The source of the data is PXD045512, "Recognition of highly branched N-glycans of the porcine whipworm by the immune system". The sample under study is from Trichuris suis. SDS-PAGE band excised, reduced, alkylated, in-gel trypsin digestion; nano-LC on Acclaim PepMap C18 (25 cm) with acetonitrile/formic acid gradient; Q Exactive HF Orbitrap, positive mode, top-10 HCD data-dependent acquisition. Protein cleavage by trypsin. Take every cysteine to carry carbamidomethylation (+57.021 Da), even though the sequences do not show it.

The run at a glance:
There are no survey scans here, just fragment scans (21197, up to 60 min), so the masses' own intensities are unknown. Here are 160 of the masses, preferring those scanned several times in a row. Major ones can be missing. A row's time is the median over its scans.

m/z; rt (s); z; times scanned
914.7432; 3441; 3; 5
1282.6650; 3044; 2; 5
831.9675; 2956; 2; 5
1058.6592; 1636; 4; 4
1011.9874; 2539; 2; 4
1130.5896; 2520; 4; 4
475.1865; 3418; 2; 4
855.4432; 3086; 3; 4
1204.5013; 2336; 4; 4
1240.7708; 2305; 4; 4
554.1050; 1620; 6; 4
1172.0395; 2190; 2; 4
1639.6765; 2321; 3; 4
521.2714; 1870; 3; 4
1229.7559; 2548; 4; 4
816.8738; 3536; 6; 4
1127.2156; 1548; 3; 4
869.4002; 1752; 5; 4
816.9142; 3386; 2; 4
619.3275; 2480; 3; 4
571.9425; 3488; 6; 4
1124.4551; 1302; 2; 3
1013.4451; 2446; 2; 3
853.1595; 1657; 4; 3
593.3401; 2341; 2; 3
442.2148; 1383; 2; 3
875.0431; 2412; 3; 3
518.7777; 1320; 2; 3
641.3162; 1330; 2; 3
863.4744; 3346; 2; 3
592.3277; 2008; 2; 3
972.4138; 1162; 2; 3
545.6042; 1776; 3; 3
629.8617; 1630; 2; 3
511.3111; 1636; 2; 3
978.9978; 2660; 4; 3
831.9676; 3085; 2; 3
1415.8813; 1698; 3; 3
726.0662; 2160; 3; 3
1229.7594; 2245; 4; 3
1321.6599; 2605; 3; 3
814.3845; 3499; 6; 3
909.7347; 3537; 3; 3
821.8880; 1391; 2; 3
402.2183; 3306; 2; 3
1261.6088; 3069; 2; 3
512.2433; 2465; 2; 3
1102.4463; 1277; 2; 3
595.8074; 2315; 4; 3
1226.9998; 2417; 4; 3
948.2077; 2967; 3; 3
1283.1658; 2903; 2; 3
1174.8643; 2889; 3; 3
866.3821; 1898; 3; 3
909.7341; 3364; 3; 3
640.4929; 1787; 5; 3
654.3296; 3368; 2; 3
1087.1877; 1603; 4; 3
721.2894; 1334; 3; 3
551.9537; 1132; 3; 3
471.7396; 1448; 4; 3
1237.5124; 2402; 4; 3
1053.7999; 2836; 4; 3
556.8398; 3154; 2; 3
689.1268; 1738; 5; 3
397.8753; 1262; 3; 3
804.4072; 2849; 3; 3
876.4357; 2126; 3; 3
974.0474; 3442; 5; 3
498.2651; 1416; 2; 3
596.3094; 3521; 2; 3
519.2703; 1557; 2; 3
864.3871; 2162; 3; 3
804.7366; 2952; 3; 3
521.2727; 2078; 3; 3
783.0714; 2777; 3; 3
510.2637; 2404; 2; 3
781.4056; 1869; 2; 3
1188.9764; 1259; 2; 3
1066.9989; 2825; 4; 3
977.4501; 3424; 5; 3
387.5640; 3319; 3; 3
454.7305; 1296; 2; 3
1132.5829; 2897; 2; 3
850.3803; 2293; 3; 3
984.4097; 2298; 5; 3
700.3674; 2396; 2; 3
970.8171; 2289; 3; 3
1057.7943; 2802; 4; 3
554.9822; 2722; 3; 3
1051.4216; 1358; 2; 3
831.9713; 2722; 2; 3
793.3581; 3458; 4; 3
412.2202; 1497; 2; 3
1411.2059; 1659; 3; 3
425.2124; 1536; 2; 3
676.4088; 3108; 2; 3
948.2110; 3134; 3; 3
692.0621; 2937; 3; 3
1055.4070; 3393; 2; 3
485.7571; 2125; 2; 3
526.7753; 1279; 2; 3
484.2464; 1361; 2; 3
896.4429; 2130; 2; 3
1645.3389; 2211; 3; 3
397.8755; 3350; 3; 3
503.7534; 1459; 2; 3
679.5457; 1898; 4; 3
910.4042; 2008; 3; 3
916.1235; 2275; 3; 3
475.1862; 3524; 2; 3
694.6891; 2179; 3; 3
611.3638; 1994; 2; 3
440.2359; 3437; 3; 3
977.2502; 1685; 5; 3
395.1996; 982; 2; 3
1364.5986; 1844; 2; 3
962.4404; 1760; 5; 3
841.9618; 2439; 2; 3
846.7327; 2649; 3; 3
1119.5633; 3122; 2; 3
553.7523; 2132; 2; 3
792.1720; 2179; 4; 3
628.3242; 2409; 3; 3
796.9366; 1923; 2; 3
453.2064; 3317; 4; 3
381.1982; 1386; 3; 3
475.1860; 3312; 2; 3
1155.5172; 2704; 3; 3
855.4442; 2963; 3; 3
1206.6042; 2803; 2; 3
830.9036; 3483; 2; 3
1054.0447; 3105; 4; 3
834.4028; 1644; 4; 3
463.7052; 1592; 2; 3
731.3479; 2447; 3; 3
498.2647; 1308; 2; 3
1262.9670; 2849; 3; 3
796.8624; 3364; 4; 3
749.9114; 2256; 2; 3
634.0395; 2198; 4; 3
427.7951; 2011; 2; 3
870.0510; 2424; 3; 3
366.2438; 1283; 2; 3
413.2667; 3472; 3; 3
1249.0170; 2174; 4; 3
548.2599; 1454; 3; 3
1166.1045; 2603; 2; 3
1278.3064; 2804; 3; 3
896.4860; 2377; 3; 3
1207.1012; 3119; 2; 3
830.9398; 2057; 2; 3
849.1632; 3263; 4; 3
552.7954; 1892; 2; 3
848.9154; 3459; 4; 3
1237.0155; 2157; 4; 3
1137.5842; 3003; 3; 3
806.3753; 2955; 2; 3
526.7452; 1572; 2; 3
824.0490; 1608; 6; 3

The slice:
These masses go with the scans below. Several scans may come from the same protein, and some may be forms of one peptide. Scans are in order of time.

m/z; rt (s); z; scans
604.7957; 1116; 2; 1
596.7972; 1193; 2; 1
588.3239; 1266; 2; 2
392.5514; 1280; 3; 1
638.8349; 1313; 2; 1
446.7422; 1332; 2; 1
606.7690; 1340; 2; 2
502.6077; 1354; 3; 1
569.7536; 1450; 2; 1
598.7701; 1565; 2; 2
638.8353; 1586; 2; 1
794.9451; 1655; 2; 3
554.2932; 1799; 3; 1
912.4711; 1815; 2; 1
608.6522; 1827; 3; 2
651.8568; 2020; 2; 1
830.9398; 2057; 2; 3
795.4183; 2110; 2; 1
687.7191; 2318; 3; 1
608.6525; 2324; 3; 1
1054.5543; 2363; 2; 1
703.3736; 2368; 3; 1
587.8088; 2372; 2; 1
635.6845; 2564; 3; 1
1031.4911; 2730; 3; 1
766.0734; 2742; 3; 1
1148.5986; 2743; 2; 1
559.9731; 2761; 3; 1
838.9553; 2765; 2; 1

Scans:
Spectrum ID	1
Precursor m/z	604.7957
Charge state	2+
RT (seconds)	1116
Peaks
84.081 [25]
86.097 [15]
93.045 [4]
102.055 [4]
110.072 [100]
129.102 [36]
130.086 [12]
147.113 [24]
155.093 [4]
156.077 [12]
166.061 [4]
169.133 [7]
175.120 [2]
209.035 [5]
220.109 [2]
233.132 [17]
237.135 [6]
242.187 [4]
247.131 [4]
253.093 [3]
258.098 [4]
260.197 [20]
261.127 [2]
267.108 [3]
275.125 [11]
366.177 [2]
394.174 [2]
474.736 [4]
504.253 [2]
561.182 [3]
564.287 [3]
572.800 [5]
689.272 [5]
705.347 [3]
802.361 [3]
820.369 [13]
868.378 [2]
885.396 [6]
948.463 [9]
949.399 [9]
Hits:
- M(+15.99)LKDENSDIK, 0.99
From: Protein disulfide-isomerase (M513_06612, A0A085N2H7)
Explained peaks: 84.081 is K-NH3 immonium | 86.097 is L/I immonium | 102.055 is E immonium | 129.102 is y1-H2O | 130.086 is y1-NH3 | 147.113 is y1 | 233.132 is a2 | 242.187 is y2-H2O | 260.197 is y2 | 261.127 is b2 | 474.736 is y8^2 | 504.253 is b4 | 572.800 is prec-CH4SO^2 | 705.347 is y6 | 802.361 is y7-H2O | 820.369 is y7 | 885.396 is b8-CH4SO | 948.463 is y8 | 949.399 is b8

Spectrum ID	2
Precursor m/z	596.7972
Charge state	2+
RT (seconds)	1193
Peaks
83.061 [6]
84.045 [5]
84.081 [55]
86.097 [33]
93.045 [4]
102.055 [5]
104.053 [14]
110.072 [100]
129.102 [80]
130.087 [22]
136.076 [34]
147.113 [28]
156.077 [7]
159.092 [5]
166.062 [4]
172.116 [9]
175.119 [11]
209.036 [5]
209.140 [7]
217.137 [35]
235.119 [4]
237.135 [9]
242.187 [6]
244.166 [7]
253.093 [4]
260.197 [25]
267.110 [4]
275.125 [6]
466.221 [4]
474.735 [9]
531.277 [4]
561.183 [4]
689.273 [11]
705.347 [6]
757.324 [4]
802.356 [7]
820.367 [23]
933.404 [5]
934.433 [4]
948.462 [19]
Against scan 1, this peptide measures about 16.00 Da lighter. Recurring here: that scan's y1, y2, y6, y7, y8 and y8^2. Moved by the same mass: scan 1's b8 to 933.404.
Hits:
- MLKDENSDIK, 0.99
From: Protein disulfide-isomerase (M513_06612, A0A085N2H7)
Explained peaks: 84.045 is E-H2O immonium | 84.081 is K-NH3 immonium | 86.097 is L/I immonium | 102.055 is E immonium | 104.053 is M immonium | 129.102 is y1-H2O | 130.087 is y1-NH3 | 147.113 is y1 | 217.137 is a2 | 242.187 is y2-H2O | 260.197 is y2 | 466.221 is y8-NH3^2 | 474.735 is y8^2 | 531.277 is y9^2 | 705.347 is y6 | 802.356 is y7-H2O | 820.367 is y7 | 933.404 is b8 | 948.462 is y8

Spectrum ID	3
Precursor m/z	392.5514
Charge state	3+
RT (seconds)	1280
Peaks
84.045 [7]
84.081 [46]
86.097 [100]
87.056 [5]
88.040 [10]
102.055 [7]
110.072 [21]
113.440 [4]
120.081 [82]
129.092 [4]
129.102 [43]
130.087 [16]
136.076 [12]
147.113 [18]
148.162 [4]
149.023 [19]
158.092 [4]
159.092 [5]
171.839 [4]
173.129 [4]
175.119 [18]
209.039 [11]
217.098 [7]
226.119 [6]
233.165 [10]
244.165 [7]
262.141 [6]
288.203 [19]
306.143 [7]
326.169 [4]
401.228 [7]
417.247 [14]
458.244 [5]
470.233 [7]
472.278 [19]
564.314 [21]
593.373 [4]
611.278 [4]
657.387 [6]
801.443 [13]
Hits:
- IFNGSGKPIDK, 0.99
From: Vacuolar proton pump subunit B (M513_09883, A0A085N7Z9)
Explained peaks: 84.081 is K-NH3 immonium | 86.097 is L/I immonium | 87.056 is N immonium | 88.040 is D immonium | 120.081 is F immonium | 129.102 is y1-H2O | 130.087 is y1-NH3 | 147.113 is y1 | 233.165 is a2 | 262.141 is y2 | 326.169 is PID internal | 401.228 is y8^2 | 458.244 is y9^2 | 472.278 is y4 | 657.387 is y6 | 801.443 is y8

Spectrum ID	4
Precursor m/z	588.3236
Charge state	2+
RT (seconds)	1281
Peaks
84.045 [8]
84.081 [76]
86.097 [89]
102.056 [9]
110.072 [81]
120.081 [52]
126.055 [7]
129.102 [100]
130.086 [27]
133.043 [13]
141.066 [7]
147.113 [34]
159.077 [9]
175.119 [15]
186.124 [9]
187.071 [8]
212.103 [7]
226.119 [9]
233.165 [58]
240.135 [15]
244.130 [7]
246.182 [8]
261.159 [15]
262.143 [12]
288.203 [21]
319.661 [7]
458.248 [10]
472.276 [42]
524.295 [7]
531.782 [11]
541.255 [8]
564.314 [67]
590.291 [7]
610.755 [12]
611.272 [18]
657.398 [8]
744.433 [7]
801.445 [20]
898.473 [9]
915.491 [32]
Same neutral mass as scan 3, in a different charge state and at about the same time. Shared peaks include scan 3's y1, y2, y4, y6, y8 and y9^2.
Hits:
- IFNGSGKPIDK, 0.99
From: Vacuolar proton pump subunit B (M513_09883, A0A085N7Z9)
Explained peaks: 84.081 is K-NH3 immonium | 86.097 is L/I immonium | 120.081 is F immonium | 129.102 is y1-H2O | 130.086 is y1-NH3 | 147.113 is y1 | 186.124 is GK internal | 233.165 is a2 | 244.130 is y2-H2O | 261.159 is b2 | 262.143 is y2 | 458.248 is y9^2 | 472.276 is y4 | 531.782 is y10^2 | 657.398 is y6 | 744.433 is y7 | 801.445 is y8 | 915.491 is y9

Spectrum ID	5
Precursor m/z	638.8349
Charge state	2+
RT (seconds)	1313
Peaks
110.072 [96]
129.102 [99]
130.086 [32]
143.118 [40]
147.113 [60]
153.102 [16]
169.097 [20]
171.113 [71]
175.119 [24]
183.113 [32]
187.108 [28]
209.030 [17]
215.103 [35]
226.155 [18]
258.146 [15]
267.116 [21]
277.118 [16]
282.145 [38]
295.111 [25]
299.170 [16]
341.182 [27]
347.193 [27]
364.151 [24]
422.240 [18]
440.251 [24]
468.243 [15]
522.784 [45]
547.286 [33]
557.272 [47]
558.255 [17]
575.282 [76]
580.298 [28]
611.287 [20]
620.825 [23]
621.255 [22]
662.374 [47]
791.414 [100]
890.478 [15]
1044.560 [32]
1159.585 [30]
Hits:
- VDATVETTLAEK, 0.99
From: Protein disulfide-isomerase (M513_06612, A0A085N2H7)
Explained peaks: 129.102 is y1-H2O | 130.086 is y1-NH3 | 147.113 is y1 | 187.108 is a2 | 215.103 is b2 | 258.146 is a3 | 347.193 is y3 | 468.243 is b5-H2O | 522.784 is y10-H2O^2 | 580.298 is y11-H2O^2 | 662.374 is y6 | 791.414 is y7 | 890.478 is y8 | 1044.560 is y10-H2O | 1159.585 is y11-H2O

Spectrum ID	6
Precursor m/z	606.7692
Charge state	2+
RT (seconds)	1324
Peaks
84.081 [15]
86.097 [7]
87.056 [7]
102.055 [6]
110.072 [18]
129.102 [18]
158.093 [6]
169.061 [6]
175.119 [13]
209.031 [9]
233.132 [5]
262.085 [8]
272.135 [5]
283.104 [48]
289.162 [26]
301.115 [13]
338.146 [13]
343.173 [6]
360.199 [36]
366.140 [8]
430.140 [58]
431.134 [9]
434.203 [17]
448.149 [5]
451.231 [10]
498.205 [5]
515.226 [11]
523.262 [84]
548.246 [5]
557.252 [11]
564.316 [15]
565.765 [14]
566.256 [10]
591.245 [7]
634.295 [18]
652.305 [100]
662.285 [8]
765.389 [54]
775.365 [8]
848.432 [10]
Hits:
- EGNM(+15.99)IEYAGGR, 0.99
From: Protein disulfide-isomerase (M513_06612, A0A085N2H7)
Explained peaks: 86.097 is L/I immonium | 87.056 is N immonium | 102.055 is a1 | 158.093 is y1-NH3 | 169.061 is b2-H2O | 175.119 is y1 | 262.085 is NM(+15.99) internal | 272.135 is y3-NH3 | 283.104 is b3-H2O | 289.162 is y3 | 301.115 is b3 | 343.173 is y4-NH3 | 360.199 is y4 | 430.140 is b4-H2O | 448.149 is b4 | 523.262 is y5 | 634.295 is y6-H2O | 652.305 is y6 | 765.389 is y7 | 848.432 is y8-CH4SO

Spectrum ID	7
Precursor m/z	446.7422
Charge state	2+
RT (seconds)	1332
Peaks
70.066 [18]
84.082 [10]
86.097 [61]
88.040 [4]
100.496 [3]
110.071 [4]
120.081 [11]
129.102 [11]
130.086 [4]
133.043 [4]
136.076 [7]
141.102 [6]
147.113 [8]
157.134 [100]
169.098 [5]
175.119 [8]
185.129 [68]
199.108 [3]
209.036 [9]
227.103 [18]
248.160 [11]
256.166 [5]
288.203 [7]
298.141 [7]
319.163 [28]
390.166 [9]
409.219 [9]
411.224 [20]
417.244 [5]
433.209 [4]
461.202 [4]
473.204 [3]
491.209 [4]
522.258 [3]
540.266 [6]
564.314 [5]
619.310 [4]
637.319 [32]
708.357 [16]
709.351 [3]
Hits:
- ALAPEYTK, 0.99
From: Protein disulfide-isomerase (M513_06612, A0A085N2H7)
Explained peaks: 70.066 is P immonium | 84.082 is K-NH3 immonium | 86.097 is L/I immonium | 129.102 is y1-H2O | 130.086 is y1-NH3 | 136.076 is Y immonium | 141.102 is AP-CO internal | 147.113 is y1 | 157.134 is a2 | 169.098 is AP internal | 185.129 is b2 | 199.108 is PE-CO internal | 227.103 is PE internal | 248.160 is y2 | 256.166 is b3 | 298.141 is APE internal | 319.163 is y5^2 | 390.166 is PEY internal | 411.224 is y3 | 461.202 is APEY internal | 522.258 is y4-H2O | 540.266 is y4 | 619.310 is y5-H2O | 637.319 is y5 | 708.357 is y6

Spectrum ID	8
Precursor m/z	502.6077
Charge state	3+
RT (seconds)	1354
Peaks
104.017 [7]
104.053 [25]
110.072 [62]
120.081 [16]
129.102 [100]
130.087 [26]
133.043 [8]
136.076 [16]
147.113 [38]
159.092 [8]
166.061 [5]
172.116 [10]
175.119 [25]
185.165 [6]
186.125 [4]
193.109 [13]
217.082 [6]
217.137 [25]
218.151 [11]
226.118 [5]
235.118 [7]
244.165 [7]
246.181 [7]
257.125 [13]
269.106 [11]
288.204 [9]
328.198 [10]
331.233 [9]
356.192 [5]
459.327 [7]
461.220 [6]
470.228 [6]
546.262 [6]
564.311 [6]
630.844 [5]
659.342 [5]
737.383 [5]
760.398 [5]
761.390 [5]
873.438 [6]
Hits:
- MLKDENSDIKLAK selected as M+1, 0.90
From: Protein disulfide-isomerase (M513_06612, A0A085N2H7)
Explained peaks: 104.053 is M immonium | 129.102 is y1-H2O | 130.087 is y1-NH3 | 147.113 is y1 | 217.137 is a2 | 218.151 is y2 | 331.233 is y3 | 459.327 is y4 | 630.844 is y11^2

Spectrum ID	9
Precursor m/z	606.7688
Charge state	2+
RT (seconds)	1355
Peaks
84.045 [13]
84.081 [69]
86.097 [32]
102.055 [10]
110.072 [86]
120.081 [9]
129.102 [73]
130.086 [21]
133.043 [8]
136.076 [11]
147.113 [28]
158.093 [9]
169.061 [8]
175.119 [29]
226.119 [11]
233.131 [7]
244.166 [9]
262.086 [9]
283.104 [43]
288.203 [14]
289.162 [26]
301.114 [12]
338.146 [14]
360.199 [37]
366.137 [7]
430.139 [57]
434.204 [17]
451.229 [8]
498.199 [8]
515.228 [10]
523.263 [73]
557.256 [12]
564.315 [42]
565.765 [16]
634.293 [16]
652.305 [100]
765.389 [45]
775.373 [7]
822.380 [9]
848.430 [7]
The same precursor as scan 6. Recurring here: scan 6's b3, y1, y3, y4, y5, y6 and y7.
Hits:
- EGNM(+15.99)IEYAGGR, 0.99
From: Protein disulfide-isomerase (M513_06612, A0A085N2H7)
Explained peaks: 84.045 is E-H2O immonium | 86.097 is L/I immonium | 102.055 is a1 | 136.076 is Y immonium | 158.093 is y1-NH3 | 169.061 is b2-H2O | 175.119 is y1 | 262.086 is NM(+15.99) internal | 283.104 is b3-H2O | 289.162 is y3 | 301.114 is b3 | 360.199 is y4 | 430.139 is b4-H2O | 523.263 is y5 | 634.293 is y6-H2O | 652.305 is y6 | 765.389 is y7 | 848.430 is y8-CH4SO

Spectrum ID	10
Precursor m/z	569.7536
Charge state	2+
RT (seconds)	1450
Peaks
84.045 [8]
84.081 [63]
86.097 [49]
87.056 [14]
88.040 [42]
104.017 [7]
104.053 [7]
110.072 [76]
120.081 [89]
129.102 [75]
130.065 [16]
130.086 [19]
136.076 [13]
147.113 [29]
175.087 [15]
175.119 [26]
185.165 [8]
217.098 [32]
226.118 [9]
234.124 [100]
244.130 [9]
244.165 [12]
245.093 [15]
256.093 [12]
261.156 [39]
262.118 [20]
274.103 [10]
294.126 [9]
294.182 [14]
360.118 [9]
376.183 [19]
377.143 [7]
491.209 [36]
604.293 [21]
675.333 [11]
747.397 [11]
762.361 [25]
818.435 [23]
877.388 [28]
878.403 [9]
Hits:
- NFDSAIDDNK, 0.99
From: Protein disulfide-isomerase (M513_06612, A0A085N2H7)
Explained peaks: 84.081 is K-NH3 immonium | 86.097 is L/I immonium | 87.056 is a1 | 88.040 is D immonium | 120.081 is F immonium | 129.102 is y1-H2O | 130.086 is y1-NH3 | 147.113 is y1 | 234.124 is a2 | 244.130 is y2-NH3 | 245.093 is b2-NH3 | 256.093 is DSA-H2O internal | 261.156 is y2 | 262.118 is b2 | 274.103 is DSA internal | 360.118 is b3-NH3 | 376.183 is y3 | 377.143 is b3 | 491.209 is y4 | 604.293 is y5 | 675.333 is y6 | 762.361 is y7 | 877.388 is y8

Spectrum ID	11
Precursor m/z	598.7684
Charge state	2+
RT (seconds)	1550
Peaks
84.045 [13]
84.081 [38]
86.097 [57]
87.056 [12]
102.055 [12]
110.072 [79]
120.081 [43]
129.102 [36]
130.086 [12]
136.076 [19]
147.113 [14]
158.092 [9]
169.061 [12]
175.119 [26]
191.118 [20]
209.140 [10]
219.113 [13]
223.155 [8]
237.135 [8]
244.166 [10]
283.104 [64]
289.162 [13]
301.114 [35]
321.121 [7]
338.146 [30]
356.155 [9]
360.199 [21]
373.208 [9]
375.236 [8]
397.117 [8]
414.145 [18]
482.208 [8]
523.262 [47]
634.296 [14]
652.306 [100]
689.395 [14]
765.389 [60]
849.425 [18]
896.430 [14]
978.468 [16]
Against scan 9, the neutral mass is about 16.00 Da lighter. The peaks in common include scan 9's b3, y1, y3, y4, y5, y6 and y7.
Hits:
- EGNMIEYAGGR, 0.90
From: Protein disulfide-isomerase (M513_06612, A0A085N2H7)
Explained peaks: 84.045 is E-H2O immonium | 86.097 is L/I immonium | 87.056 is N immonium | 102.055 is a1 | 136.076 is Y immonium | 158.092 is y1-NH3 | 169.061 is b2-H2O | 175.119 is y1 | 283.104 is b3-H2O | 289.162 is y3 | 301.114 is b3 | 360.199 is y4 | 414.145 is b4-H2O | 523.262 is y5 | 634.296 is y6-H2O | 652.306 is y6 | 765.389 is y7 | 896.430 is y8

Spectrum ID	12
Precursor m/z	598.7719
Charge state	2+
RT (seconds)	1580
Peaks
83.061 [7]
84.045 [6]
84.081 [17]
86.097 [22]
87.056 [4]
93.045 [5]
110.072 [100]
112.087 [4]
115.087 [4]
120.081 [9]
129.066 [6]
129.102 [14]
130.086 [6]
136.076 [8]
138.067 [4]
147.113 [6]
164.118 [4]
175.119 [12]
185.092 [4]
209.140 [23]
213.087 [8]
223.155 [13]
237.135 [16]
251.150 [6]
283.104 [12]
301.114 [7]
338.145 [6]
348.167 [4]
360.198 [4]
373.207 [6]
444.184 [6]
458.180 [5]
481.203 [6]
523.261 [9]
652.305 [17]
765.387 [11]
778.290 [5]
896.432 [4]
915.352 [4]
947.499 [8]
Same precursor as scan 11. Recurring here: scan 11's b3, y1, y4, y5, y6, y7 and y8.
Hits:
- EGNMIEYAGGR, 0.99
From: Protein disulfide-isomerase (M513_06612, A0A085N2H7)
Explained peaks: 84.045 is E-H2O immonium | 86.097 is L/I immonium | 87.056 is N immonium | 112.087 is R-NH3 immonium | 136.076 is Y immonium | 175.119 is y1 | 283.104 is b3-H2O | 301.114 is b3 | 360.198 is y4 | 523.261 is y5 | 652.305 is y6 | 765.387 is y7 | 896.432 is y8

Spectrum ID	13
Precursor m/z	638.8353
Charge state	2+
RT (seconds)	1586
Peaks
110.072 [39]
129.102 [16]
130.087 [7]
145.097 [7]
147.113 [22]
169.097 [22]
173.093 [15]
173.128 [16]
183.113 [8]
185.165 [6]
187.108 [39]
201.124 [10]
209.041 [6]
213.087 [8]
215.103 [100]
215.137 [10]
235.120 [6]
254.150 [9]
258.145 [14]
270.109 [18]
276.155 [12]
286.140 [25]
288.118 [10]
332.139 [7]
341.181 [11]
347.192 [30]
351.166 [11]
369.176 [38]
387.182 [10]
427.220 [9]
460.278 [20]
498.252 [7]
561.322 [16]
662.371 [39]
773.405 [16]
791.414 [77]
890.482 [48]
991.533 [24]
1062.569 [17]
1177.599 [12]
The same precursor as scan 5, but 5 min later. Recurring here: that scan's b2, y1, y3, y6, y7 and y8.
Hits:
- VDATVETTLAEK, 0.99
From: Protein disulfide-isomerase (M513_06612, A0A085N2H7)
Explained peaks: 129.102 is y1-H2O | 130.087 is y1-NH3 | 145.097 is AT-CO internal | 147.113 is y1 | 173.093 is AT internal | 173.128 is TV-CO internal | 183.113 is TV-H2O internal | 187.108 is a2 | 201.124 is TV internal | 215.103 is b2 | 258.145 is a3 | 270.109 is DAT-H2O internal | 276.155 is y2 | 286.140 is b3 | 288.118 is DAT internal | 347.192 is y3 | 369.176 is b4-H2O | 460.278 is y4 | 561.322 is y5 | 662.371 is y6 | 773.405 is y7-H2O | 791.414 is y7 | 890.482 is y8 | 991.533 is y9 | 1062.569 is y10 | 1177.599 is y11

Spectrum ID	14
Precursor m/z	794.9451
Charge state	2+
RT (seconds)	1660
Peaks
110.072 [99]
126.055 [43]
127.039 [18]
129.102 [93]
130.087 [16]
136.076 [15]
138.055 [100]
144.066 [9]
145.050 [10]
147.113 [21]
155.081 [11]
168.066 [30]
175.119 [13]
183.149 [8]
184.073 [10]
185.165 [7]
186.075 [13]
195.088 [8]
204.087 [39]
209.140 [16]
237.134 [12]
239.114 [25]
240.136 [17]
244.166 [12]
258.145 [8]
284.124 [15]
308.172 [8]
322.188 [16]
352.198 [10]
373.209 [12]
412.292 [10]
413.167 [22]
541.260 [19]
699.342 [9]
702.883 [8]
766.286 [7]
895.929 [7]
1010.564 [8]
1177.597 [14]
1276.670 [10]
Hits:
- LAKVDATVETTLAEK, 0.90
From: Protein disulfide-isomerase (M513_06612, A0A085N2H7)
Explained peaks: 129.102 is y1-H2O | 130.087 is y1-NH3 | 147.113 is y1 | 258.145 is y2-H2O | 412.292 is b4 | 702.883 is y13^2 | 1177.597 is y11 | 1276.670 is y12

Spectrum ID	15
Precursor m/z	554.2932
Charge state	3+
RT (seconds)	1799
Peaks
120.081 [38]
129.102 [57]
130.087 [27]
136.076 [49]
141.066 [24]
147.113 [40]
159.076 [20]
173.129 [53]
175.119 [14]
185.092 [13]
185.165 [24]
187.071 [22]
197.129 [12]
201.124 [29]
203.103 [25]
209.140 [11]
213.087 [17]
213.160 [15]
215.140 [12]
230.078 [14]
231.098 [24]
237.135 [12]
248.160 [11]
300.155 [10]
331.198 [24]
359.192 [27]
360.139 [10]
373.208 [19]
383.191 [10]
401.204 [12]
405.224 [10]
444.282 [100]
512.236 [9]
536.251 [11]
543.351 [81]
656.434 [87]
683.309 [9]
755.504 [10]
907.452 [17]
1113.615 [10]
Hits:
- ADITEEDNVLVLTTK, 0.90
From: Protein disulfide-isomerase (M513_06612, A0A085N2H7)
Explained peaks: 129.102 is y1-H2O | 130.087 is y1-NH3 | 147.113 is y1 | 159.076 is a2 | 185.092 is TT-H2O internal | 185.165 is VL-CO internal | 187.071 is b2 | 197.129 is IT-H2O internal | 203.103 is TT internal | 213.087 is TE-H2O internal | 213.160 is VL internal | 215.140 is IT internal | 230.078 is DN internal | 231.098 is TE internal | 248.160 is y2 | 300.155 is b3 | 331.198 is y3-H2O | 360.139 is TEE internal | 373.208 is a4 | 383.191 is b4-H2O | 401.204 is b4 | 444.282 is y8^2 | 512.236 is b5-H2O | 543.351 is y5-H2O | 656.434 is y6-H2O | 755.504 is y7-H2O | 1113.615 is y10-H2O

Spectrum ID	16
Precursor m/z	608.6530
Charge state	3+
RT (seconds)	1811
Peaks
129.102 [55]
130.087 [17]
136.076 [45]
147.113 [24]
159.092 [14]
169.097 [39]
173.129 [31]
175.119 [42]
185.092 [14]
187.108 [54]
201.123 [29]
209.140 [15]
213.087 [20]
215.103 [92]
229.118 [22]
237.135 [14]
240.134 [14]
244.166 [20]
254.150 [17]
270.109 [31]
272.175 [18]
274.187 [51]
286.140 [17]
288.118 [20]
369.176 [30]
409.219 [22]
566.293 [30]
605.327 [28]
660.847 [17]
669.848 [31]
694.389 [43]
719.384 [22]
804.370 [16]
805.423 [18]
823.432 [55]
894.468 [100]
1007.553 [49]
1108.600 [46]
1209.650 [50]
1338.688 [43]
Relative to scan 13, this peptide measures about 547.28 Da heavier. The peaks in common include scan 13's b2 and b3. Moved by the same mass: that scan's y1 to 694.389 (y5 here), y2 to 823.432 (y6 here), y3 to 894.468 (y7 here), y4 to 1007.553 (y8 here), y5 to 1108.600 (y9 here).
Hits:
- VDATVETTLAEKYEVR, 0.99
From: Protein disulfide-isomerase (M513_06612, A0A085N2H7)
Explained peaks: 136.076 is Y immonium | 173.129 is TV-CO internal | 175.119 is y1 | 187.108 is a2 | 201.123 is TV internal | 215.103 is b2 | 229.118 is VE internal | 270.109 is DAT-H2O internal | 274.187 is y2 | 286.140 is b3 | 288.118 is DAT internal | 369.176 is b4-H2O | 566.293 is y4 | 605.327 is y10^2 | 660.847 is y11-H2O^2 | 669.848 is y11^2 | 694.389 is y5 | 719.384 is y12^2 | 805.423 is y14^2 | 823.432 is y6 | 894.468 is y7 | 1007.553 is y8 | 1108.600 is y9 | 1209.650 is y10 | 1338.688 is y11

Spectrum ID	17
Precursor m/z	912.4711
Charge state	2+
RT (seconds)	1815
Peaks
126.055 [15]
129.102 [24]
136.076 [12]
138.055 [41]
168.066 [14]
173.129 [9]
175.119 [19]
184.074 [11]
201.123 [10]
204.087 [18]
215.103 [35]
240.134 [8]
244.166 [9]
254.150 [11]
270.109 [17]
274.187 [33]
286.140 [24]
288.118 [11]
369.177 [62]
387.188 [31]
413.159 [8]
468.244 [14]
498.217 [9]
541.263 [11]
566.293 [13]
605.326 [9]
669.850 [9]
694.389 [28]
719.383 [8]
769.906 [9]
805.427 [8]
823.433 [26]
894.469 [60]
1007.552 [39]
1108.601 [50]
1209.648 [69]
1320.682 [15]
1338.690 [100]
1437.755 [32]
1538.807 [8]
Same neutral mass as scan 16, at another charge and at about the same time. Recurring here: that scan's y8, y9, y10, y10^2, y11, y11^2, y12^2 and y14^2.
Hits:
- VDATVETTLAEKYEVR, 0.99
From: Protein disulfide-isomerase (M513_06612, A0A085N2H7)
Explained peaks: 136.076 is Y immonium | 173.129 is TV-CO internal | 175.119 is y1 | 201.123 is TV internal | 215.103 is b2 | 270.109 is DAT-H2O internal | 274.187 is y2 | 286.140 is b3 | 288.118 is DAT internal | 369.177 is b4-H2O | 387.188 is b4 | 468.244 is b5-H2O | 566.293 is y4 | 605.326 is y10^2 | 669.850 is y11^2 | 694.389 is y5 | 719.383 is y12^2 | 769.906 is y13^2 | 805.427 is y14^2 | 823.433 is y6 | 894.469 is y7 | 1007.552 is y8 | 1108.601 is y9 | 1209.648 is y10 | 1320.682 is y11-H2O | 1338.690 is y11 | 1437.755 is y12 | 1538.807 is y13

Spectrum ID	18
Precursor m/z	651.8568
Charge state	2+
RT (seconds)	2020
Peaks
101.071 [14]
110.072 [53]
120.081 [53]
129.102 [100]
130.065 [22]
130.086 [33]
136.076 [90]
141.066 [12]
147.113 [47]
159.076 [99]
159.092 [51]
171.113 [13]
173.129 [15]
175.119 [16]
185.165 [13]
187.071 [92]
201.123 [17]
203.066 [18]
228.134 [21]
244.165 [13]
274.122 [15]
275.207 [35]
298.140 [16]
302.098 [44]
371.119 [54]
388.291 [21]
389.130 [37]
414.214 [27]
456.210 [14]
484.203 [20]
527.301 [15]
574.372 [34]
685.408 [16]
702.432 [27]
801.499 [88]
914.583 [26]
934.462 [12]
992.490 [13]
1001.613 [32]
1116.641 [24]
Hits:
- DADSIVQWLKK, 0.99
From: Protein disulfide-isomerase (M513_06612, A0A085N2H7)
Explained peaks: 101.071 is Q immonium | 129.102 is y1-H2O | 130.086 is y1-NH3 | 147.113 is y1 | 159.076 is a2 | 159.092 is W immonium | 173.129 is SI-CO internal | 187.071 is b2 | 201.123 is SI internal | 203.066 is DS internal | 228.134 is VQ internal | 275.207 is y2 | 302.098 is b3 | 371.119 is b4-H2O | 388.291 is y3 | 389.130 is b4 | 414.214 is VQW internal | 484.203 is b5-H2O | 527.301 is IVQW internal | 574.372 is y4 | 685.408 is y5-NH3 | 702.432 is y5 | 801.499 is y6 | 914.583 is y7 | 1001.613 is y8 | 1116.641 is y9

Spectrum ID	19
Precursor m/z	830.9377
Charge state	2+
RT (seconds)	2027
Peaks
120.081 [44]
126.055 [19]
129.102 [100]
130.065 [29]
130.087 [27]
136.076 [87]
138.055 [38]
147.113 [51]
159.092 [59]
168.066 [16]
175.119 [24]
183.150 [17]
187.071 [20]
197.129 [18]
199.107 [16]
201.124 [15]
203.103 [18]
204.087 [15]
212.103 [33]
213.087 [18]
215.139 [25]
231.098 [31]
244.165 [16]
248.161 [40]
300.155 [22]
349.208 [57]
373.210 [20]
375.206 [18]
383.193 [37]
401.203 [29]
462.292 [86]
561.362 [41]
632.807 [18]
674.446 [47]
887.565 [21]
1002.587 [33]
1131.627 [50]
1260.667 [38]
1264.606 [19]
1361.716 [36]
Same neutral mass as scan 15, at another charge, but 4 min later. Recurring here: scan 15's b2, b3, b4, y1 and y2.
Hits:
- ADITEEDNVLVLTTK, 0.99
From: Protein disulfide-isomerase (M513_06612, A0A085N2H7)
Explained peaks: 129.102 is y1-H2O | 130.087 is y1-NH3 | 147.113 is y1 | 187.071 is b2 | 197.129 is IT-H2O internal | 203.103 is TT internal | 213.087 is TE-H2O internal | 215.139 is IT internal | 231.098 is TE internal | 248.161 is y2 | 300.155 is b3 | 349.208 is y3 | 373.210 is a4 | 383.193 is b4-H2O | 401.203 is b4 | 462.292 is y4 | 561.362 is y5 | 674.446 is y6 | 887.565 is y8 | 1002.587 is y9 | 1131.627 is y10 | 1260.667 is y11 | 1361.716 is y12

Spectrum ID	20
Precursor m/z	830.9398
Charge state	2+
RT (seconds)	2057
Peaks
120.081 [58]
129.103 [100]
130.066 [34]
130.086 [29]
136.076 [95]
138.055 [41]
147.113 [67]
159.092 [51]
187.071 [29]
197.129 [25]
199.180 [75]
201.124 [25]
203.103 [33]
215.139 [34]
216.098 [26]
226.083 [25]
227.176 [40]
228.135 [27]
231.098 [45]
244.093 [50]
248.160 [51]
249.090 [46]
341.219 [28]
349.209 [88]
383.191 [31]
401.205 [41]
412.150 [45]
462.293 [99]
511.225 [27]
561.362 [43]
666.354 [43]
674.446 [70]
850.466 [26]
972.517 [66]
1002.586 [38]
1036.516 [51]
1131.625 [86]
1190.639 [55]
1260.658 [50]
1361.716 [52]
Same precursor as scan 19. Recurring here: that scan's y3, y4, y5, y6, y9, y10, y11 and y12.
Hits:
- ADITEEDNVLVLTTK, 0.99
From: Protein disulfide-isomerase (M513_06612, A0A085N2H7)
Explained peaks: 129.103 is y1-H2O | 130.086 is y1-NH3 | 147.113 is y1 | 187.071 is b2 | 248.160 is y2 | 349.209 is y3 | 383.191 is b4-H2O | 401.205 is b4 | 462.293 is y4 | 561.362 is y5 | 674.446 is y6 | 1002.586 is y9 | 1131.625 is y10 | 1260.658 is y11 | 1361.716 is y12

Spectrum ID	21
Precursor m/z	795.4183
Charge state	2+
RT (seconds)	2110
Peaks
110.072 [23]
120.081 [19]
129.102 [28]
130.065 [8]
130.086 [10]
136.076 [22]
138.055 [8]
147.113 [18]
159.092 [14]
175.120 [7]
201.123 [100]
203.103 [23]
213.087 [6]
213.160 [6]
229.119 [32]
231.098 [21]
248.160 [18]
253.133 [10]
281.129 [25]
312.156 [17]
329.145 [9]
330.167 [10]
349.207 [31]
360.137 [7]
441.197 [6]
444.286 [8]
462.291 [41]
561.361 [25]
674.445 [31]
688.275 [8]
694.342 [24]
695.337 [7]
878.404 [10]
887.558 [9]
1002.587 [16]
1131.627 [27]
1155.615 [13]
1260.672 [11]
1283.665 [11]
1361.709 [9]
Relative to scan 15, the neutral mass is about 71.04 Da lighter. The peaks in common include that scan's y1, y2 and y8^2. Moved by the same mass: that scan's b3 to 229.119 (b2 here), b4 to 330.167 (b3 here).
Hits:
- DITEEDNVLVLTTK, 0.99
From: Protein disulfide-isomerase (M513_06612, A0A085N2H7)
Explained peaks: 129.102 is y1-H2O | 130.086 is y1-NH3 | 147.113 is y1 | 201.123 is a2 | 203.103 is TT internal | 213.087 is TE-H2O internal | 213.160 is VL internal | 229.119 is b2 | 231.098 is TE internal | 248.160 is y2 | 312.156 is b3-H2O | 329.145 is DNV internal | 330.167 is b3 | 349.207 is y3 | 441.197 is b4-H2O | 444.286 is y8^2 | 462.291 is y4 | 561.361 is y5 | 674.445 is y6 | 887.558 is y8 | 1002.587 is y9 | 1131.627 is y10 | 1260.672 is y11 | 1361.709 is y12

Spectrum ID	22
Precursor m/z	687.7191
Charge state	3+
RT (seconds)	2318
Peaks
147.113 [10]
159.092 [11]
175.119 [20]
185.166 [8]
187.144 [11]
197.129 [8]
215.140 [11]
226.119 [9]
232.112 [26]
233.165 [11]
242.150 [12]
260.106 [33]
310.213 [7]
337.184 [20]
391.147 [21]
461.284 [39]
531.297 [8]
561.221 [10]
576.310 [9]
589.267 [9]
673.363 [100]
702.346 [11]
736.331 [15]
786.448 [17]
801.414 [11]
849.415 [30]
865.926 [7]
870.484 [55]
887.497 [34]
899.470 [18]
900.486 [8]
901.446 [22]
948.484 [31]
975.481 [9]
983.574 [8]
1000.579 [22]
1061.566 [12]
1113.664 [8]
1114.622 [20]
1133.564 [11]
Hits:
- FPQYAEIVILTLPDGTKR, 0.99
From: Vacuolar proton pump subunit B (M513_09883, A0A085N7Z9)
Explained peaks: 175.119 is y1 | 187.144 is LT-CO internal | 197.129 is LT-H2O internal | 215.140 is LT internal | 226.119 is PQ internal | 337.184 is y6^2 | 461.284 is y4 | 576.310 is y5 | 673.363 is y6 | 702.346 is PQYAEI internal | 736.331 is b6 | 786.448 is y7 | 849.415 is b7 | 887.497 is y8 | 948.484 is b8 | 1000.579 is y9 | 1061.566 is b9 | 1113.664 is y10

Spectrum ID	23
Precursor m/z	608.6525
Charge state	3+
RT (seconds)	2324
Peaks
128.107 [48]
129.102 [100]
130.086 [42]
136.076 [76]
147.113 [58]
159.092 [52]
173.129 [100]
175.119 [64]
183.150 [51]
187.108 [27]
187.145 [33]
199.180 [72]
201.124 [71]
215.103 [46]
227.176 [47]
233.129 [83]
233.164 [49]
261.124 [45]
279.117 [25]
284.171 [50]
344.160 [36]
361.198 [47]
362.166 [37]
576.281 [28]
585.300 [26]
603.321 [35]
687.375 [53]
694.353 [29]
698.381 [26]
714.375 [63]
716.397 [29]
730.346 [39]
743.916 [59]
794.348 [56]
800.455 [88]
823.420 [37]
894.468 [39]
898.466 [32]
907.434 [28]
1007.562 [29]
Same precursor as scan 16, but 9 min later. The peaks in common include that scan's b2, y1, y7 and y8.
Hits:
- VDATVETTLAEKYEVR, 0.90
- VTPYTLGALIAM(+15.99)YEHK selected as M+1, 0.05
Different peptides fit this precursor.
From: Protein disulfide-isomerase (M513_06612, A0A085N2H7)
Explained peaks for the first candidate: 136.076 is Y immonium | 175.119 is y1 | 187.108 is a2 | 215.103 is b2 | 894.468 is y7 | 1007.562 is y8

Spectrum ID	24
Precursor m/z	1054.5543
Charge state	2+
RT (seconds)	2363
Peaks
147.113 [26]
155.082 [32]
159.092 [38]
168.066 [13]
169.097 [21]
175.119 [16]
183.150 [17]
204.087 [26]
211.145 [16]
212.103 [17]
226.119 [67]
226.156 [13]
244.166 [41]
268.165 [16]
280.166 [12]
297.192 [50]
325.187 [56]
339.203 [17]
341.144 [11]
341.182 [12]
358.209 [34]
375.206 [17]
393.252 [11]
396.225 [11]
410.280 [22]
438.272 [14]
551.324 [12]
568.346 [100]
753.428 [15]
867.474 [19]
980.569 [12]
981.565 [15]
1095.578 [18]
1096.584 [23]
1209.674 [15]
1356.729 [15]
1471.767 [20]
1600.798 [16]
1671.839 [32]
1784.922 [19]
Hits:
- GPAVLAEDFLDINGQPINPK, 0.99
From: Vacuolar proton pump subunit B (M513_09883, A0A085N7Z9)
Explained peaks: 147.113 is y1 | 155.082 is b2 | 169.097 is PA internal | 183.150 is PI-CO internal | 211.145 is PI internal | 212.103 is NP internal | 226.119 is b3 | 226.156 is y2-H2O | 244.166 is y2 | 268.165 is PAV internal | 297.192 is a4 | 325.187 is b4 | 339.203 is QPI internal | 341.182 is y3-NH3 | 358.209 is y3 | 396.225 is GQPI internal | 410.280 is a5 | 438.272 is b5 | 551.324 is y5-NH3 | 568.346 is y5 | 753.428 is y7 | 867.474 is y8 | 1095.578 is y10 | 1096.584 is y10 M+1

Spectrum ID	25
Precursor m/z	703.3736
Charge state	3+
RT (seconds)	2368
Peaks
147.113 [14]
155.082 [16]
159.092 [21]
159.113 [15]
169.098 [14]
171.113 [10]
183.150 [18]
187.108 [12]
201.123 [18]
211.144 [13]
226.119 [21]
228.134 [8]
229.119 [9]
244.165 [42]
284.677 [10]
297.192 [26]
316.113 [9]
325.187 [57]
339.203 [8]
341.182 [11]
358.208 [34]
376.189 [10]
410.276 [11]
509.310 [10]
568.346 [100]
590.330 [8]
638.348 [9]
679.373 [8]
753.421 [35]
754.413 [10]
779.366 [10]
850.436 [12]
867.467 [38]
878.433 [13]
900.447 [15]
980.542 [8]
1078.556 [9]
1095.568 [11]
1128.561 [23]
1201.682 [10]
Same neutral mass as scan 24, in a different charge state and at about the same time. Recurring here: that scan's b4, y1, y2, y3, y5, y7, y8 and y10.
Hits:
- GPAVLAEDFLDINGQPINPK, 0.99
From: Vacuolar proton pump subunit B (M513_09883, A0A085N7Z9)
Explained peaks: 147.113 is y1 | 155.082 is b2 | 169.098 is PA internal | 171.113 is AV internal | 183.150 is PI-CO internal | 201.123 is LD-CO internal | 211.144 is PI internal | 226.119 is b3 | 228.134 is IN internal | 229.119 is LD internal | 244.165 is y2 | 284.677 is y5^2 | 297.192 is a4 | 316.113 is AED internal | 325.187 is b4 | 339.203 is QPI internal | 341.182 is y3-NH3 | 358.208 is y3 | 376.189 is DFL internal | 509.310 is b6 | 568.346 is y5 | 638.348 is b7 | 679.373 is y6-NH3 | 753.421 is y7 | 850.436 is y8-NH3 | 867.467 is y8 | 900.447 is b9 | 980.542 is y9 | 1078.556 is y10-NH3 | 1095.568 is y10 | 1128.561 is b11

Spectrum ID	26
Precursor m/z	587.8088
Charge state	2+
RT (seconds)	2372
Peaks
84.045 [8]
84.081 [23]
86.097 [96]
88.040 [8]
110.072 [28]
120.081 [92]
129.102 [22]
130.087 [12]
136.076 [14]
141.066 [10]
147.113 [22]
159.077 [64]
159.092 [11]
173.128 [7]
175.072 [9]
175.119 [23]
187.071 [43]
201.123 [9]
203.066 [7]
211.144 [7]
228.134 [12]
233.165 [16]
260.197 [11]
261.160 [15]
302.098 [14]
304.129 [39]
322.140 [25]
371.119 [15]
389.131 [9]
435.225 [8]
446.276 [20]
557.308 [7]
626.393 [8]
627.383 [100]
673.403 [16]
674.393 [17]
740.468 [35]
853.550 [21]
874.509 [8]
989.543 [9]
Compared with scan 18, this peptide measures about 128.10 Da lighter. Recurring here: scan 18's b2, b3, b4 and y1. Moved by the same mass: scan 18's y3 to 260.197 (y2 here), y4 to 446.276 (y3 here), y6 to 673.403 (y5 here).
Hits:
- DADSIVQWLK, 0.99
From: Protein disulfide-isomerase (M513_06612, A0A085N2H7)
Explained peaks: 84.045 is Q-NH3 immonium | 84.081 is K-NH3 immonium | 86.097 is L/I immonium | 88.040 is a1 | 129.102 is y1-H2O | 130.087 is y1-NH3 | 147.113 is y1 | 159.077 is a2 | 159.092 is W immonium | 187.071 is b2 | 260.197 is y2 | 302.098 is b3 | 371.119 is b4-H2O | 389.131 is b4 | 446.276 is y3 | 557.308 is y4-NH3 | 673.403 is y5

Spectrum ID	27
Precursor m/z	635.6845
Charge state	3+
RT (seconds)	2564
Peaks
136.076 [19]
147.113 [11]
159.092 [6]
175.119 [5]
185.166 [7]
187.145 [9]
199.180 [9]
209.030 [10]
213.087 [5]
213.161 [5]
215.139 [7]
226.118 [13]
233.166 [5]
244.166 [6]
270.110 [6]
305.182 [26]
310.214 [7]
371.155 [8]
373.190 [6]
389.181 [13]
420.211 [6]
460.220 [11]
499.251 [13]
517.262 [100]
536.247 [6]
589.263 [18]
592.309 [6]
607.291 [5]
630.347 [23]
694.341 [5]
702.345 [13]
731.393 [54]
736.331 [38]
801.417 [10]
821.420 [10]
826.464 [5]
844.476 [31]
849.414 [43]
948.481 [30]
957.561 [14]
Against scan 22, this peptide measures about 156.10 Da lighter. The peaks in common include that scan's b6, b7 and b8. Moved by the same mass: that scan's y4 to 305.182 (y3 here), y5 to 420.211 (y4 here), y6 to 517.262 (y5 here), y7 to 630.347 (y6 here), y8 to 731.393 (y7 here).
Hits:
- FPQYAEIVILTLPDGTK, 0.99
From: Vacuolar proton pump subunit B (M513_09883, A0A085N7Z9)
Explained peaks: 136.076 is Y immonium | 147.113 is y1 | 185.166 is IV-CO internal | 187.145 is LT-CO internal | 213.087 is PD internal | 213.161 is IV internal | 215.139 is LT internal | 226.118 is PQ internal | 270.110 is PDG internal | 305.182 is y3 | 371.155 is PDGT internal | 373.190 is b3 | 389.181 is PQY internal | 420.211 is y4 | 460.220 is PQYA internal | 499.251 is y5-H2O | 517.262 is y5 | 536.247 is b4 | 589.263 is PQYAE internal | 607.291 is b5 | 630.347 is y6 | 702.345 is PQYAEI internal | 731.393 is y7 | 736.331 is b6 | 821.420 is a7 | 826.464 is y8-H2O | 844.476 is y8 | 849.414 is b7 | 948.481 is b8 | 957.561 is y9

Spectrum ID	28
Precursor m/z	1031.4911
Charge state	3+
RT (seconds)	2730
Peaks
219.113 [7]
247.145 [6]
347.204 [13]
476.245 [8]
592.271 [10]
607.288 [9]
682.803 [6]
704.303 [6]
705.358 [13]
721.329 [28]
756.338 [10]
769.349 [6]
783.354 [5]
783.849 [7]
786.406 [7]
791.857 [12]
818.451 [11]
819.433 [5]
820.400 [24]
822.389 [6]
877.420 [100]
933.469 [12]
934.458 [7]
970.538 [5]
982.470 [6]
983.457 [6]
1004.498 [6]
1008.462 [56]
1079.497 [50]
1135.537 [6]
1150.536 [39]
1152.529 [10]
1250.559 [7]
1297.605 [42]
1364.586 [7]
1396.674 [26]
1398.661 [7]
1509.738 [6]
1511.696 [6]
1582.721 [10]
Hits:
- FSNKDILDSDDNFAIVFAAMGVNMETAR selected as M+1, 0.99
From: Vacuolar proton pump subunit B (M513_09883, A0A085N7Z9)
Explained peaks: 219.113 is FA internal | 247.145 is VF internal | 347.204 is y3 | 476.245 is y4 | 592.271 is b5 | 607.288 is y5 | 682.803 is b12^2 | 704.303 is y6-NH3 | 705.358 is b6 | 721.329 is y6 | 756.338 is b13^2 | 791.857 is b14^2 | 820.400 is y7 | 877.420 is y8 | 933.469 is b8 | 1008.462 is y9 | 1079.497 is y10 | 1135.537 is b10 | 1150.536 is y11 | 1250.559 is b11 | 1297.605 is y12 | 1364.586 is b12 | 1396.674 is y13

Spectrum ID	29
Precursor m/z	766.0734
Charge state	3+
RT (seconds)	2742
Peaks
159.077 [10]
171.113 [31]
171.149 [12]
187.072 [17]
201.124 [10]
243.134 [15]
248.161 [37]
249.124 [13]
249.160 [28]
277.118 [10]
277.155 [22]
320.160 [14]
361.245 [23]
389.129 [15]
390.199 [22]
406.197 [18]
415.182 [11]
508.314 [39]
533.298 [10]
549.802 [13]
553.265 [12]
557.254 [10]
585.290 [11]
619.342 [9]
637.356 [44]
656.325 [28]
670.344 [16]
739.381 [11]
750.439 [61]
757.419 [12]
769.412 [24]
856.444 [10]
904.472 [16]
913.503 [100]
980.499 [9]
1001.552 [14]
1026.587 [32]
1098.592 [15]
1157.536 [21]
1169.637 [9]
Hits:
- AVVGEEALSADDLLYLEFLTK, 0.99
From: Vacuolar proton pump subunit B (M513_09883, A0A085N7Z9)
Explained peaks: 159.077 is SA internal | 171.113 is b2 | 187.072 is GE internal | 201.124 is LS internal | 243.134 is LE internal | 248.161 is y2 | 249.124 is EF-CO internal | 249.160 is LY-CO internal | 277.118 is EF internal | 277.155 is LY internal | 361.245 is y3 | 389.129 is SADD internal | 406.197 is YLE internal | 415.182 is VGEE internal | 508.314 is y4 | 553.265 is YLEF internal | 585.290 is b6 | 619.342 is y5-H2O | 637.356 is y5 | 656.325 is b7 | 750.439 is y6 | 769.412 is b8 | 856.444 is b9 | 913.503 is y7 | 1026.587 is y8 | 1157.536 is b12

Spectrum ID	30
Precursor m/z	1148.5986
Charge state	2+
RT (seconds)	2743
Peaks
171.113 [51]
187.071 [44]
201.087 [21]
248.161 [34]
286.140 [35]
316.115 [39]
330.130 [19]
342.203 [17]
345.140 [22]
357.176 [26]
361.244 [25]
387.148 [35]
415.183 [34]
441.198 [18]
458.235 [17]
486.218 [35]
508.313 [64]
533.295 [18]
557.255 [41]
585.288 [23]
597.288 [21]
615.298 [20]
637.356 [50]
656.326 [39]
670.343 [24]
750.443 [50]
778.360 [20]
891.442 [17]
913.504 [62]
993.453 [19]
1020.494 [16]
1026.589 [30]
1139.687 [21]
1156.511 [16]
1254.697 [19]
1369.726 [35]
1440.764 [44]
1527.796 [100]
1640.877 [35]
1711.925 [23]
Same neutral mass as scan 29, at another charge and at about the same time. The peaks in common include that scan's b7, y2, y3, y4, y5, y6, y7 and y8.
Hits:
- AVVGEEALSADDLLYLEFLTK, 0.99
From: Vacuolar proton pump subunit B (M513_09883, A0A085N7Z9)
Explained peaks: 171.113 is b2 | 187.071 is GE internal | 201.087 is EA internal | 248.161 is y2 | 286.140 is VGE internal | 316.115 is GEE internal | 330.130 is EEA internal | 342.203 is DLL internal | 361.244 is y3 | 415.183 is VGEE internal | 508.313 is y4 | 585.288 is b6 | 637.356 is y5 | 656.326 is b7 | 750.443 is y6 | 913.504 is y7 | 1026.589 is y8 | 1254.697 is y10 | 1369.726 is y11 | 1440.764 is y12 | 1527.796 is y13 | 1640.877 is y14 | 1711.925 is y15

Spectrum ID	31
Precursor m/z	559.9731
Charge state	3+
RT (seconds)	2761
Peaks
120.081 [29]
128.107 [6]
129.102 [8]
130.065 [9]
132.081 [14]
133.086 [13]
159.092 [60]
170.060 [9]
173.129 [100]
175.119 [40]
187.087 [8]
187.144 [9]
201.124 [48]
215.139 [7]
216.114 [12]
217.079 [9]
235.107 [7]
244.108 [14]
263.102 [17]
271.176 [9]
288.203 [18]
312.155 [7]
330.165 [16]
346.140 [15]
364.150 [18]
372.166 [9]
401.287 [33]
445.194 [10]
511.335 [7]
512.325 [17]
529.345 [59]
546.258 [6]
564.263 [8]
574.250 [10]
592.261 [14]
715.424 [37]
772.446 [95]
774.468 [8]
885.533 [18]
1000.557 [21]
Hits:
- TVFDTLDIGWQLLR selected as M+1, 0.99
From: Vacuolar proton pump subunit B (M513_09883, A0A085N7Z9)
Explained peaks: 120.081 is F immonium | 159.092 is W immonium | 173.129 is a2 | 175.119 is y1 | 187.144 is TL-CO internal | 201.124 is b2 | 215.139 is TL internal | 216.114 is GW-CO internal | 235.107 is FD-CO internal | 244.108 is GW internal | 263.102 is FD internal | 271.176 is y2-NH3 | 288.203 is y2 | 312.155 is DTL-H2O internal | 330.165 is DTL internal | 346.140 is FDT-H2O internal | 364.150 is FDT internal | 372.166 is GWQ internal | 401.287 is y3 | 445.194 is DTLD internal | 511.335 is y4-H2O | 529.345 is y4 | 546.258 is b5-H2O | 564.263 is b5 | 715.424 is y5 | 772.446 is y6 | 885.533 is y7 | 1000.557 is y8

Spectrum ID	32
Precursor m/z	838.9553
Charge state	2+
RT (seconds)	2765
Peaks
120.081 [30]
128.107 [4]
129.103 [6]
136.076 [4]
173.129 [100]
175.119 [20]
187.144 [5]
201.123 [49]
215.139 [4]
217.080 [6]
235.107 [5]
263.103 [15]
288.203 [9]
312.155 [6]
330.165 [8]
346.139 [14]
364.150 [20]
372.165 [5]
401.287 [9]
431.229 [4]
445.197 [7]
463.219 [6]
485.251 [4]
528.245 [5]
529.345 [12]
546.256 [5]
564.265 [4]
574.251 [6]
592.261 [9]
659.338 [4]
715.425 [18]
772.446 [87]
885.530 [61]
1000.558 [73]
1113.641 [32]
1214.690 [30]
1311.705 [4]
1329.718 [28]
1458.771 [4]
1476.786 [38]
Hits:
- TVFDTLDIGWQLLR, 0.99
From: Vacuolar proton pump subunit B (M513_09883, A0A085N7Z9)
Explained peaks: 120.081 is F immonium | 173.129 is a2 | 175.119 is y1 | 187.144 is TL-CO internal | 201.123 is b2 | 215.139 is TL internal | 235.107 is FD-CO internal | 263.103 is FD internal | 288.203 is y2 | 312.155 is DTL-H2O internal | 330.165 is DTL internal | 346.139 is FDT-H2O internal | 364.150 is FDT internal | 372.165 is GWQ internal | 401.287 is y3 | 445.197 is DTLD internal | 463.219 is b4 | 485.251 is IGWQ internal | 529.345 is y4 | 546.256 is b5-H2O | 564.265 is b5 | 659.338 is b6-H2O | 715.425 is y5 | 772.446 is y6 | 885.530 is y7 | 1000.558 is y8 | 1113.641 is y9 | 1214.690 is y10 | 1311.705 is y11-H2O | 1329.718 is y11 | 1458.771 is y12-H2O | 1476.786 is y12

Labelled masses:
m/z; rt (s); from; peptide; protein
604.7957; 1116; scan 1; M(+15.99)LKDENSDIK; Protein disulfide-isomerase (A0A085N2H7)
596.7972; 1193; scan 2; MLKDENSDIK; Protein disulfide-isomerase (A0A085N2H7)
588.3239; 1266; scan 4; IFNGSGKPIDK; Vacuolar proton pump subunit B (A0A085N7Z9)
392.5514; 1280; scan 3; IFNGSGKPIDK; Vacuolar proton pump subunit B (A0A085N7Z9)
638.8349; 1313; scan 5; VDATVETTLAEK; Protein disulfide-isomerase (A0A085N2H7)
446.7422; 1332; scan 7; ALAPEYTK; Protein disulfide-isomerase (A0A085N2H7)
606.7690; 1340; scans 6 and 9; EGNM(+15.99)IEYAGGR; Protein disulfide-isomerase (A0A085N2H7)
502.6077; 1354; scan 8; MLKDENSDIKLAK selected as M+1; Protein disulfide-isomerase (A0A085N2H7)
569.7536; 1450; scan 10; NFDSAIDDNK; Protein disulfide-isomerase (A0A085N2H7)
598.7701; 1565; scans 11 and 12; EGNMIEYAGGR; Protein disulfide-isomerase (A0A085N2H7)
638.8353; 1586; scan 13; VDATVETTLAEK; Protein disulfide-isomerase (A0A085N2H7)
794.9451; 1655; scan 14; LAKVDATVETTLAEK; Protein disulfide-isomerase (A0A085N2H7)
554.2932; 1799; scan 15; ADITEEDNVLVLTTK; Protein disulfide-isomerase (A0A085N2H7)
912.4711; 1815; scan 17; VDATVETTLAEKYEVR; Protein disulfide-isomerase (A0A085N2H7)
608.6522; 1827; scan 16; VDATVETTLAEKYEVR; Protein disulfide-isomerase (A0A085N2H7)
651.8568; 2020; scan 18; DADSIVQWLKK; Protein disulfide-isomerase (A0A085N2H7)
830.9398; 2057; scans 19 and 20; ADITEEDNVLVLTTK; Protein disulfide-isomerase (A0A085N2H7)
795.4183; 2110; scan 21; DITEEDNVLVLTTK; Protein disulfide-isomerase (A0A085N2H7)
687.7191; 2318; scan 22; FPQYAEIVILTLPDGTKR; Vacuolar proton pump subunit B (A0A085N7Z9)
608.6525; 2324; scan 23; VDATVETTLAEKYEVR; Protein disulfide-isomerase (A0A085N2H7)
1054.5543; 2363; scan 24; GPAVLAEDFLDINGQPINPK; Vacuolar proton pump subunit B (A0A085N7Z9)
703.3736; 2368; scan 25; GPAVLAEDFLDINGQPINPK; Vacuolar proton pump subunit B (A0A085N7Z9)
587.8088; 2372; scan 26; DADSIVQWLK; Protein disulfide-isomerase (A0A085N2H7)
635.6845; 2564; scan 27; FPQYAEIVILTLPDGTK; Vacuolar proton pump subunit B (A0A085N7Z9)
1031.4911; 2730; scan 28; FSNKDILDSDDNFAIVFAAMGVNMETAR selected as M+1; Vacuolar proton pump subunit B (A0A085N7Z9)
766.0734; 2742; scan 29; AVVGEEALSADDLLYLEFLTK; Vacuolar proton pump subunit B (A0A085N7Z9)
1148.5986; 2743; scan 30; AVVGEEALSADDLLYLEFLTK; Vacuolar proton pump subunit B (A0A085N7Z9)
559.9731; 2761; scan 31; TVFDTLDIGWQLLR selected as M+1; Vacuolar proton pump subunit B (A0A085N7Z9)
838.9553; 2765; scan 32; TVFDTLDIGWQLLR; Vacuolar proton pump subunit B (A0A085N7Z9)

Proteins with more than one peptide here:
- Scans 1, 2, 5, 6, 7, 8, 9, 10, 11, 12, 13, 14, 15, 16, 17, 18, 19, 20, 21, 23 and 26: 12 peptides of Protein disulfide-isomerase (M513_06612, A0A085N2H7). These scans cover residues 18-42, 58-65, 69-97 and 107-128 of its 490 residues.
- Scans 3, 4, 22, 24, 25, 27, 28, 29, 30, 31 and 32: 7 peptides of Vacuolar proton pump subunit B (M513_09883, A0A085N7Z9). These scans cover residues 121-138, 187-217, 271-298, 493-513 and 528-541 of its 575 residues.